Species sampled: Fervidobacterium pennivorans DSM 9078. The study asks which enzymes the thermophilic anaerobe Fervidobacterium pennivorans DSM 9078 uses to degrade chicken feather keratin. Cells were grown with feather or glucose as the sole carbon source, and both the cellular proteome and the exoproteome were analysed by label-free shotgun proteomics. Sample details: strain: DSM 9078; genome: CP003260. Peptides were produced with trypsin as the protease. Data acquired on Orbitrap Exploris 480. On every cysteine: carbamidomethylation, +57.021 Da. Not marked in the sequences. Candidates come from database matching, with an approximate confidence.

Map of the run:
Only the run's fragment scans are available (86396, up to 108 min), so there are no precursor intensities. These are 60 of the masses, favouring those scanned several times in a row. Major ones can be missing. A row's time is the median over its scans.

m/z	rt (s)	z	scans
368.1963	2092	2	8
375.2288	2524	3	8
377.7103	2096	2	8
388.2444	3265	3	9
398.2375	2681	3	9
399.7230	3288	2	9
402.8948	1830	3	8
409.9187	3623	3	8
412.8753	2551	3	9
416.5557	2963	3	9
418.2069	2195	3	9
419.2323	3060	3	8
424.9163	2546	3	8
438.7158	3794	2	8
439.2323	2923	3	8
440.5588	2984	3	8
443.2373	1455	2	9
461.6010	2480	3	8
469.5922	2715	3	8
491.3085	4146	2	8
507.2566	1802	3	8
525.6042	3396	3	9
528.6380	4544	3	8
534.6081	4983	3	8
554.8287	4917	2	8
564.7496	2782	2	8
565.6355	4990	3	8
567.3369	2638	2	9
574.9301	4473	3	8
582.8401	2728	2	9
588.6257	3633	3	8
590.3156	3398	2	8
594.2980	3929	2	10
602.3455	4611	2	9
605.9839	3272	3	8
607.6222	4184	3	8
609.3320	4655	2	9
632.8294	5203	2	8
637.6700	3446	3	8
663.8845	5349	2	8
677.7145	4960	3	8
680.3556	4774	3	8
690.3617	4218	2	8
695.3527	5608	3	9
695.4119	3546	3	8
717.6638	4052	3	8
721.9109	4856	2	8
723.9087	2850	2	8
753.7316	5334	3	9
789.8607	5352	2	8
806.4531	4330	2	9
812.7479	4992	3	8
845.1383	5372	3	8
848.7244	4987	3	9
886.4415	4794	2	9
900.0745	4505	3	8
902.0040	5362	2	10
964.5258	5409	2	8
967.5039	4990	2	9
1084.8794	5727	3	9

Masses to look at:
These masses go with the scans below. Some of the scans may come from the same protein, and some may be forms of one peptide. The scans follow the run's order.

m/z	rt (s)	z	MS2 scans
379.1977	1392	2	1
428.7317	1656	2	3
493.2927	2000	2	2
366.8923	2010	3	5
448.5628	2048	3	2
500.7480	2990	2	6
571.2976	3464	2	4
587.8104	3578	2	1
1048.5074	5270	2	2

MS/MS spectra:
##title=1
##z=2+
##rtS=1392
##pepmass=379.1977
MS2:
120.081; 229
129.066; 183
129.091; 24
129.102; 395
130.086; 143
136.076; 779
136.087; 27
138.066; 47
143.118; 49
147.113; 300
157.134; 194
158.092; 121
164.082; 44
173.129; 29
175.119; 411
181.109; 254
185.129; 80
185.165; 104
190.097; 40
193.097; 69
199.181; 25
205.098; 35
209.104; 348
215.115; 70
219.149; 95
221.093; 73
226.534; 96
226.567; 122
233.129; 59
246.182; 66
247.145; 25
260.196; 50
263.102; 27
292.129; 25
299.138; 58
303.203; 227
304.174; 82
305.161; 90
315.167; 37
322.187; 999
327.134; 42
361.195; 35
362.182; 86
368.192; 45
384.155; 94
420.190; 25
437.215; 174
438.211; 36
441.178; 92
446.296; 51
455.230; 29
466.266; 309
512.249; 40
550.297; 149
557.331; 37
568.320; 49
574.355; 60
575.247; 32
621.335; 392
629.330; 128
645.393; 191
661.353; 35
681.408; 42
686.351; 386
Suggested sequence: AGYYGVK
Certainty: very strong, 99%
Not ruled out: none found
Peak annotations: 147.113 [y1], 246.182 [y2], 303.203 [y3], 466.266 [y4], 629.330 [y5], 315.167 [y5^2], 686.351 [y6], 129.066 [b2], 292.129 [b3], 129.102 [y1-H2O], 130.086 [y1-NH3], 384.155 [int. GYY], 441.178 [int. GYYG], 136.076 [imm Y]

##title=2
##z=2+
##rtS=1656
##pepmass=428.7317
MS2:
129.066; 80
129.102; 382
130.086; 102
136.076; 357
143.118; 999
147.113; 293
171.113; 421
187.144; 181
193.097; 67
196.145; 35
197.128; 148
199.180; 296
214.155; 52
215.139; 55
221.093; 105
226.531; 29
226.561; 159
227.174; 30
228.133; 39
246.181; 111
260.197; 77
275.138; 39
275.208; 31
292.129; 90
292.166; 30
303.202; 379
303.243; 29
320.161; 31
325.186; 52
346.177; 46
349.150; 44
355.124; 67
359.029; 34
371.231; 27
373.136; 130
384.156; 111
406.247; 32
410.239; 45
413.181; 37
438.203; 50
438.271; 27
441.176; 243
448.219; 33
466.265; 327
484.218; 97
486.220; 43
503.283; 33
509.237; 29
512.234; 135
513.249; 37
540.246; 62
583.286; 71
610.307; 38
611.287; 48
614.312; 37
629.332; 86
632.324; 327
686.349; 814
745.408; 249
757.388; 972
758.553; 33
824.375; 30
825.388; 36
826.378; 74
Compared with scan 1, the neutral mass is about 99.07 Da heavier. Recurring here: scan 1's y1, y2, y3, y4, y5 and y6. Shifted by that mass: that scan's b2 to 228.133 (b3 here).
Suggested sequence: VAGYYGVK
Certainty: very strong, 99%
Not ruled out: none found
Peak annotations: 147.113 [y1], 246.181 [y2], 303.202 [y3], 466.265 [y4], 629.332 [y5], 686.349 [y6], 757.388 [y7], 171.113 [b2], 228.133 [b3], 611.287 [b6], 129.102 [y1-H2O], 130.086 [y1-NH3], 143.118 [a2], 583.286 [a6], 129.066 [int. AG], 193.097 [int. GY-CO], 221.093 [int. GY], 292.129 [int. AGY], 320.161 [int. YGV], 384.156 [int. GYY], 441.176 [int. GYYG], 136.076 [imm Y]

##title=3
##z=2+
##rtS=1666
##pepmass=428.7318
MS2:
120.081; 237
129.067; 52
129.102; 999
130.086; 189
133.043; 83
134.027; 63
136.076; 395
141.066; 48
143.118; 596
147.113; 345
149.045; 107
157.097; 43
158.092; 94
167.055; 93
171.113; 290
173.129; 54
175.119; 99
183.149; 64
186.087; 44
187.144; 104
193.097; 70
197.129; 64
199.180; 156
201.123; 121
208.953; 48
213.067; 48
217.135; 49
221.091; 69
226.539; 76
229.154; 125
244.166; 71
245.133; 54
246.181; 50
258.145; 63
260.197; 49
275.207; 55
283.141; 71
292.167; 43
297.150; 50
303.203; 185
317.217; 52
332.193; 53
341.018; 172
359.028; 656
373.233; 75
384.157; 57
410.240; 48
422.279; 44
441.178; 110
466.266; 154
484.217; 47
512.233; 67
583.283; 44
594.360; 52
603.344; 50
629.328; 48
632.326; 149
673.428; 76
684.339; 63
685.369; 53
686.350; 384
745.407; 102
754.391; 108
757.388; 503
Same precursor as scan 2 and at about the same time. The peaks in common include scan 2's b2, y1, y2, y3, y4, y5, y6 and y7.
Suggested sequence: VAGYYGVK
Certainty: very strong, 99%
Not ruled out: none found
Peak annotations: 147.113 [y1], 246.181 [y2], 303.203 [y3], 466.266 [y4], 629.328 [y5], 686.350 [y6], 757.388 [y7], 171.113 [b2], 129.102 [y1-H2O], 130.086 [y1-NH3], 229.154 [y2-NH3], 143.118 [a2], 384.157 [int. GYY], 441.178 [int. GYYG], 136.076 [imm Y]

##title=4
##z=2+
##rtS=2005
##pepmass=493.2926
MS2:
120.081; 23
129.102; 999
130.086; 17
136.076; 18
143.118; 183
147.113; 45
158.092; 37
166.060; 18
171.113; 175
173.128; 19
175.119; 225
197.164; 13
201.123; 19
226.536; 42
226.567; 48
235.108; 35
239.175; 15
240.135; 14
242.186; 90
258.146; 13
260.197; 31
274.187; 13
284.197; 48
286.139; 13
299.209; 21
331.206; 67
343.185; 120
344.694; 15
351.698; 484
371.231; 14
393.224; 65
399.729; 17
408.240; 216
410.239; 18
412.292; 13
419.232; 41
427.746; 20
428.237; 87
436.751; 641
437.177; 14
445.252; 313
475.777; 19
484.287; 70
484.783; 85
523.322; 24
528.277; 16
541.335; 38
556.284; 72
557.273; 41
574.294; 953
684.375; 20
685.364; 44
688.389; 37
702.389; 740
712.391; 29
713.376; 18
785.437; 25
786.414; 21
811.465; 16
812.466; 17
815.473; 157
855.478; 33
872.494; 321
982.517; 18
Suggested sequence: LGLKENGVR
Certainty: very strong, 99%
Not ruled out: none found
Peak annotations: 175.119 [y1], 274.187 [y2], 331.206 [y3], 445.252 [y4], 574.294 [y5], 702.389 [y6], 351.698 [y6^2], 815.473 [y7], 408.240 [y7^2], 872.494 [y8], 436.751 [y8^2], 171.113 [b2], 284.197 [b3], 412.292 [b4], 541.335 [b5], 712.391 [b7], 811.465 [b8], 158.092 [y1-NH3], 556.284 [y5-H2O], 557.273 [y5-NH3], 684.375 [y6-H2O], 685.364 [y6-NH3], 343.185 [y6-NH3^2], 399.729 [y7-NH3^2], 427.746 [y8-H2O^2], 428.237 [y8-NH3^2], 523.322 [b5-H2O], 143.118 [a2], 484.287 [prec-H2O^2], 484.783 [prec-NH3^2], 240.135 [int. KE-H2O], 242.186 [int. LK], 258.146 [int. KE], 299.209 [int. GLK], 371.231 [int. LKE]

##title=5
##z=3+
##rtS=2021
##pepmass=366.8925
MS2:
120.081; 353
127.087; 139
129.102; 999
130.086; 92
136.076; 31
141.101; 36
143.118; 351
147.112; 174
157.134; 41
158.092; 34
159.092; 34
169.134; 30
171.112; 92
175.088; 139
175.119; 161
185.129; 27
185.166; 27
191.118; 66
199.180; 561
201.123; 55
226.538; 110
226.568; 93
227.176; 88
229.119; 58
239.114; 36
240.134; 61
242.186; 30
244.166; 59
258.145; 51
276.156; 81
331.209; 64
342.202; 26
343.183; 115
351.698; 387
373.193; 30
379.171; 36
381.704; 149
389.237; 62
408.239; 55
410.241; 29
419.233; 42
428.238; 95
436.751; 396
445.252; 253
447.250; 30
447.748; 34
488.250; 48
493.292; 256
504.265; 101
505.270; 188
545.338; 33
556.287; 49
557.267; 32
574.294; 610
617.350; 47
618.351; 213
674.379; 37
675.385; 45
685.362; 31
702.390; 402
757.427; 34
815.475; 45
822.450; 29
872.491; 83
Compared with scan 4, this peptide measures about 113.09 Da heavier. Shared peaks include scan 4's y4, y5, y6, y6^2, y7, y7^2, y8 and y8^2.
Suggested sequence: ILGLKENGVR
Certainty: very strong, 99%
Not ruled out: none found
Peak annotations: 175.119 [y1], 331.209 [y3], 445.252 [y4], 574.294 [y5], 702.390 [y6], 351.698 [y6^2], 815.475 [y7], 408.239 [y7^2], 872.491 [y8], 436.751 [y8^2], 493.292 [y9^2], 227.176 [b2], 158.092 [y1-NH3], 556.287 [y5-H2O], 557.267 [y5-NH3], 685.362 [y6-NH3], 343.183 [y6-NH3^2], 428.238 [y8-NH3^2], 199.180 [a2], 143.118 [int. LG-CO], 171.112 [int. LG], 240.134 [int. KE-H2O], 242.186 [int. LK], 258.145 [int. KE]

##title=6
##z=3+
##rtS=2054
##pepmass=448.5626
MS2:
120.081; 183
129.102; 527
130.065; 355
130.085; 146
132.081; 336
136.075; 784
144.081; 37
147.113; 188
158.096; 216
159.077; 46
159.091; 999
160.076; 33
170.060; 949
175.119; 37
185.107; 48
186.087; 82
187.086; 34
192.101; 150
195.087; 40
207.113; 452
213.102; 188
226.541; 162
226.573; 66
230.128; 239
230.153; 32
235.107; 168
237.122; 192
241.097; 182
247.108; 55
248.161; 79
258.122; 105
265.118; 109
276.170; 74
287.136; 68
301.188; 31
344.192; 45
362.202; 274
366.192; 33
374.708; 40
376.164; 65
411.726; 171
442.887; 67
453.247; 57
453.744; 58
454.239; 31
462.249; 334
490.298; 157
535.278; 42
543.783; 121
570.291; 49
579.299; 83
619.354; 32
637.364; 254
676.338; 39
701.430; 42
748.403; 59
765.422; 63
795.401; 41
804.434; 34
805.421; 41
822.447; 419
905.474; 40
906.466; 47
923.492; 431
Suggested sequence: WAYTGQFKGGTK
Certainty: very strong, 99%
Not ruled out: none found
Peak annotations: 147.113 [y1], 248.161 [y2], 362.202 [y4], 490.298 [y5], 637.364 [y6], 765.422 [y7], 822.447 [y8], 411.726 [y8^2], 923.492 [y9], 462.249 [y9^2], 543.783 [y10^2], 579.299 [y11^2], 258.122 [b2], 129.102 [y1-H2O], 130.085 [y1-NH3], 344.192 [y4-H2O], 619.354 [y6-H2O], 748.403 [y7-NH3], 804.434 [y8-H2O], 805.421 [y8-NH3], 905.474 [y9-H2O], 906.466 [y9-NH3], 453.247 [y9-H2O^2], 570.291 [y11-H2O^2], 230.128 [a2], 442.887 [prec-NH3^3], 159.077 [int. TG], 186.087 [int. GQ], 207.113 [int. AY-CO], 235.107 [int. AY], 237.122 [int. YT-CO], 247.108 [int. YT-H2O], 265.118 [int. YT], 276.170 [int. FK], 287.136 [int. TGQ], 120.081 [imm F], 136.075 [imm Y], 159.091 [imm W], 453.744 [y9-H2O^2 M+1]

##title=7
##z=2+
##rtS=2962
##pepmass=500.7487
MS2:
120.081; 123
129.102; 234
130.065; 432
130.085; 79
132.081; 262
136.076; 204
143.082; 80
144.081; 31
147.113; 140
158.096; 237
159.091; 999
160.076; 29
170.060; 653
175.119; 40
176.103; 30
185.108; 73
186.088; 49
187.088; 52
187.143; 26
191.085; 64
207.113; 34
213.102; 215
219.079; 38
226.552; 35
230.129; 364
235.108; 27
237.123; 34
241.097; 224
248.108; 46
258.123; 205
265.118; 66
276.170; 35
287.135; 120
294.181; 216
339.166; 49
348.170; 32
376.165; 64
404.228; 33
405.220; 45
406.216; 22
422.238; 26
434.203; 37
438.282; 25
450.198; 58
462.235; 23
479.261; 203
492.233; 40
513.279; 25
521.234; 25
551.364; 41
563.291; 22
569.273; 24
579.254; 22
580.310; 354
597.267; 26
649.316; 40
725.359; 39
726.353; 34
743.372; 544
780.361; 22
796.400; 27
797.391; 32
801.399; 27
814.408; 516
Relative to scan 6, this peptide measures about 343.18 Da lighter. The peaks in common include that scan's b2 and y1. Shifted by that mass: that scan's y6 to 294.181 (y2 here), y7 to 422.238 (y3 here), y8 to 479.261 (y4 here), y9 to 580.310 (y5 here).
Suggested sequence: WAYTGQFK
Certainty: very strong, 99%
Not ruled out: none found
Peak annotations: 147.113 [y1], 294.181 [y2], 422.238 [y3], 479.261 [y4], 580.310 [y5], 743.372 [y6], 814.408 [y7], 258.123 [b2], 579.254 [b5], 129.102 [y1-H2O], 130.085 [y1-NH3], 276.170 [y2-H2O], 404.228 [y3-H2O], 462.235 [y4-NH3], 725.359 [y6-H2O], 796.400 [y7-H2O], 230.129 [a2], 492.233 [prec-NH3^2], 186.088 [int. GQ], 207.113 [int. AY-CO], 235.108 [int. AY], 237.123 [int. YT-CO], 265.118 [int. YT], 287.135 [int. TGQ], 434.203 [int. TGQF], 450.198 [int. YTGQ], 120.081 [imm F], 136.076 [imm Y], 159.091 [imm W]

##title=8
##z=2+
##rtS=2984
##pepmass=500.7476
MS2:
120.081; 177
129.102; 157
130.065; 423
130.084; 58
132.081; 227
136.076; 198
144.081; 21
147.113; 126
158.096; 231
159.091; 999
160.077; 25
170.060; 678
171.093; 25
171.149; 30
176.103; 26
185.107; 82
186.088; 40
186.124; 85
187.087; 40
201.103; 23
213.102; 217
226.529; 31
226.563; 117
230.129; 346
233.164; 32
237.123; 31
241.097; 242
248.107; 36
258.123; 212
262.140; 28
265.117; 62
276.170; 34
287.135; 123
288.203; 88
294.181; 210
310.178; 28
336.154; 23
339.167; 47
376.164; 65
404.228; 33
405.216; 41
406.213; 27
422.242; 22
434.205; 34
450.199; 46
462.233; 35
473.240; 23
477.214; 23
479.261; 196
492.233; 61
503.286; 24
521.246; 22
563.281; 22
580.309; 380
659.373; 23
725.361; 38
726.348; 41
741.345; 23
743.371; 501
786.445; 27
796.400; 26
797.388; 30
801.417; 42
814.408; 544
The same precursor as scan 7 and at about the same time. Recurring here: that scan's b2, y1, y2, y3, y4, y5, y6 and y7.
Suggested sequence: WAYTGQFK
Certainty: very strong, 99%
Not ruled out: none found
Peak annotations: 147.113 [y1], 294.181 [y2], 422.242 [y3], 479.261 [y4], 580.309 [y5], 743.371 [y6], 814.408 [y7], 258.123 [b2], 129.102 [y1-H2O], 130.084 [y1-NH3], 276.170 [y2-H2O], 404.228 [y3-H2O], 405.216 [y3-NH3], 462.233 [y4-NH3], 563.281 [y5-NH3], 725.361 [y6-H2O], 726.348 [y6-NH3], 796.400 [y7-H2O], 797.388 [y7-NH3], 230.129 [a2], 492.233 [prec-NH3^2], 186.088 [int. GQ], 237.123 [int. YT-CO], 265.117 [int. YT], 287.135 [int. TGQ], 336.154 [int. AYT], 434.205 [int. TGQF], 450.199 [int. YTGQ], 120.081 [imm F], 136.076 [imm Y], 159.091 [imm W]

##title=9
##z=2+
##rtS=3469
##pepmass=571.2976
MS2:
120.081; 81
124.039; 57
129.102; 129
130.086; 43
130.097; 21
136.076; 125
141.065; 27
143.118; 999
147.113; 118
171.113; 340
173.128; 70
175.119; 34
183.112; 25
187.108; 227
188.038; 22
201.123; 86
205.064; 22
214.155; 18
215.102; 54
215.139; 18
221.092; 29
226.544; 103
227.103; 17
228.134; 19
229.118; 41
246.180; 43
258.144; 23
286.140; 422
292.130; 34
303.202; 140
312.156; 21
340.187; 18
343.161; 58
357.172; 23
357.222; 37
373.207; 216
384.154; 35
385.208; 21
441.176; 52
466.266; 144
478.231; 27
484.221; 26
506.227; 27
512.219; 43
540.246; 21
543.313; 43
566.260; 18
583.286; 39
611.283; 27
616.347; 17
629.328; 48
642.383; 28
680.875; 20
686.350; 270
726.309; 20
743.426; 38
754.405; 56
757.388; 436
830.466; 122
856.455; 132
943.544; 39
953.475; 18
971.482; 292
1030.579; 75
Relative to scan 3, this peptide measures about 285.13 Da heavier. The peaks in common include scan 3's y1, y2, y3, y4, y5, y6 and y7.
Suggested sequence: GIDVAGYYGVK
Certainty: very strong, 99%
Not ruled out: none found
Peak annotations: 147.113 [y1], 246.180 [y2], 303.202 [y3], 466.266 [y4], 629.328 [y5], 686.350 [y6], 757.388 [y7], 856.455 [y8], 971.482 [y9], 171.113 [b2], 286.140 [b3], 385.208 [b4], 129.102 [y1-H2O], 130.086 [y1-NH3], 953.475 [y9-H2O], 143.118 [a2], 258.144 [a3], 187.108 [int. DV-CO], 201.123 [int. ID-CO], 215.102 [int. DV], 221.092 [int. GY], 228.134 [int. VAG], 229.118 [int. ID], 292.130 [int. AGY], 343.161 [int. DVAG], 384.154 [int. GYY], 441.176 [int. GYYG], 136.076 [imm Y]

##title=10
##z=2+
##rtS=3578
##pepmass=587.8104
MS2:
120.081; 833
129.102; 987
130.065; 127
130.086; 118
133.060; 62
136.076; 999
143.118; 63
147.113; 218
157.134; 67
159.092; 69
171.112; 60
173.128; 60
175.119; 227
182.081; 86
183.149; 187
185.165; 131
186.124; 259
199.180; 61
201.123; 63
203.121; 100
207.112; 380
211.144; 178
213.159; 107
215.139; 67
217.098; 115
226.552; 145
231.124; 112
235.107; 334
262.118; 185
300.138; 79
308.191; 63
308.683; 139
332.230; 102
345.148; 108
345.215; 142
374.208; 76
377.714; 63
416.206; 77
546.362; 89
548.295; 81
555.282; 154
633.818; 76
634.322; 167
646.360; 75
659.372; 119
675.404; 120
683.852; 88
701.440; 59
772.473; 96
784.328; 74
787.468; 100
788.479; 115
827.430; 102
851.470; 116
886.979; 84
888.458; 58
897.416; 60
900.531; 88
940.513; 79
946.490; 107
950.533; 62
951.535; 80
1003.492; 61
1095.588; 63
Suggested sequence: YALSGKPLYY
Certainty: moderate, 70%
Not ruled out: other [very weak, 30%]
Peak annotations: 182.081 [y1], 345.148 [y2], 555.282 [y4], 827.430 [y7], 940.513 [y8], 235.107 [b2], 217.098 [b2-H2O], 207.112 [a2], 374.208 [int. PLY], 136.076 [imm Y]

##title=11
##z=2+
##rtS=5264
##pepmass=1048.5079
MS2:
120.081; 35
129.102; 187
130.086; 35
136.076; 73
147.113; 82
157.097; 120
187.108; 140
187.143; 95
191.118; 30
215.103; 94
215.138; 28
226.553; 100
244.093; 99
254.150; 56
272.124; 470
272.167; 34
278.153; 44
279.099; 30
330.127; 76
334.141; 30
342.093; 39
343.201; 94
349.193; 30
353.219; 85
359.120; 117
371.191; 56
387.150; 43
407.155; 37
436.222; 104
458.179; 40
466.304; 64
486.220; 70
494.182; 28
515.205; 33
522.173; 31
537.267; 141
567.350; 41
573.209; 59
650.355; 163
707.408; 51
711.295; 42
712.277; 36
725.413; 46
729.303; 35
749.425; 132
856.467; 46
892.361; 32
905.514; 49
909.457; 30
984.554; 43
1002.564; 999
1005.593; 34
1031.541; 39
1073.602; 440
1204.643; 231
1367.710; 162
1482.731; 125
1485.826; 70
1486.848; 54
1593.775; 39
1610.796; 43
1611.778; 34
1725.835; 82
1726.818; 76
Suggested sequence: GVDVDQDYMAPGVVLTSAMK
Certainty: very strong, 99%
Not ruled out: none found
Peak annotations: 147.113 [y1], 278.153 [y2], 349.193 [y3], 436.222 [y4], 537.267 [y5], 650.355 [y6], 749.425 [y7], 905.514 [y9], 1002.564 [y10], 1073.602 [y11], 1204.643 [y12], 1367.710 [y13], 1482.731 [y14], 1610.796 [y15], 1725.835 [y16], 157.097 [b2], 272.124 [b3], 371.191 [b4], 486.220 [b5], 729.303 [b7], 892.361 [b8], 130.086 [y1-NH3], 984.554 [y10-H2O], 1593.775 [y15-NH3], 711.295 [b7-H2O], 712.277 [b7-NH3], 129.102 [a2], 187.108 [int. VD-CO], 187.143 [int. LT-CO], 215.103 [int. VD], 215.138 [int. LT], 244.093 [int. DQ], 254.150 [int. PGV], 279.099 [int. DY], 330.127 [int. DVD], 353.219 [int. PGVV], 359.120 [int. DQD], 407.155 [int. QDY], 466.304 [int. PGVVL], 567.350 [int. PGVVLT], 136.076 [imm Y]

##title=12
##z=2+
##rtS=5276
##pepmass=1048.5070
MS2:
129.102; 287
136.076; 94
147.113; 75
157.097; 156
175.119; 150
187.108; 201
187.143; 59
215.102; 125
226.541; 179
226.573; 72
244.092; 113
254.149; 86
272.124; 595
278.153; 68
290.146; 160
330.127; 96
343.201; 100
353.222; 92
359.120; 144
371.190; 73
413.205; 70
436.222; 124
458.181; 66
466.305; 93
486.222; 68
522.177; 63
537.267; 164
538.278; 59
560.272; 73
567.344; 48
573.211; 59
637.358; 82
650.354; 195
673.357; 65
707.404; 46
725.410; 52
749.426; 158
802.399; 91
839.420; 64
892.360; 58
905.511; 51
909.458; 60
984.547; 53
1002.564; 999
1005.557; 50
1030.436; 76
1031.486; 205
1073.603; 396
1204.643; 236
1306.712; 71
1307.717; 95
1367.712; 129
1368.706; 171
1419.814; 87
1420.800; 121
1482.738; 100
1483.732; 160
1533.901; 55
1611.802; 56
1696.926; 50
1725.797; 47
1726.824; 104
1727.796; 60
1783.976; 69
Same precursor as scan 11 and at about the same time. Recurring here: that scan's y6, y7, y9, y10, y11, y12, y13 and y14.
Suggested sequence: GVDVDQDYMAPGVVLTSAMK
Certainty: very strong, 99%
Not ruled out: none found
Peak annotations: 147.113 [y1], 278.153 [y2], 436.222 [y4], 537.267 [y5], 650.354 [y6], 749.426 [y7], 905.511 [y9], 1002.564 [y10], 1073.603 [y11], 1204.643 [y12], 1367.712 [y13], 1482.738 [y14], 1725.797 [y16], 157.097 [b2], 272.124 [b3], 371.190 [b4], 486.222 [b5], 892.360 [b8], 984.547 [y10-H2O], 129.102 [a2], 187.108 [int. VD-CO], 215.102 [int. VD], 244.092 [int. DQ], 254.149 [int. PGV], 330.127 [int. DVD], 359.120 [int. DQD], 466.305 [int. PGVVL], 136.076 [imm Y], 1368.706 [y13 M+1], 1483.732 [y14 M+1]

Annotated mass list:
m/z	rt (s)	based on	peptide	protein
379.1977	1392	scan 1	AGYYGVK	ABC-type transport system, periplasmic component/surface lipoprotein (H9U9H4)
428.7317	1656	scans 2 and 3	VAGYYGVK	ABC-type transport system, periplasmic component/surface lipoprotein (H9U9H4)
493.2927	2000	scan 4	LGLKENGVR	ABC-type transport system, periplasmic component/surface lipoprotein (H9U9H4)
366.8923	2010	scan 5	ILGLKENGVR	ABC-type transport system, periplasmic component/surface lipoprotein (H9U9H4)
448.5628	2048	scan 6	WAYTGQFKGGTK	ABC-type transport system, periplasmic component/surface lipoprotein (H9U9H4)
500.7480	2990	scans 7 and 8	WAYTGQFK	ABC-type transport system, periplasmic component/surface lipoprotein (H9U9H4)
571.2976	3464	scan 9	GIDVAGYYGVK	ABC-type transport system, periplasmic component/surface lipoprotein (H9U9H4)
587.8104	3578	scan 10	YALSGKPLYY (uncertain)	ABC-type transport system, periplasmic component/surface lipoprotein (H9U9H4), if the peptide is right
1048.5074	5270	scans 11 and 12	GVDVDQDYMAPGVVLTSAMK	ABC-type transport system, periplasmic component/surface lipoprotein (H9U9H4)

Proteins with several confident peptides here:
- Scans 1, 2, 3, 4, 5, 6, 7, 8, 9, 11 and 12: 8 peptides of ABC-type transport system, periplasmic component/surface lipoprotein (Ferpe_0004, H9U9H4). These scans cover residues 259-311 of its 366 residues. Scan 10 may belong here too.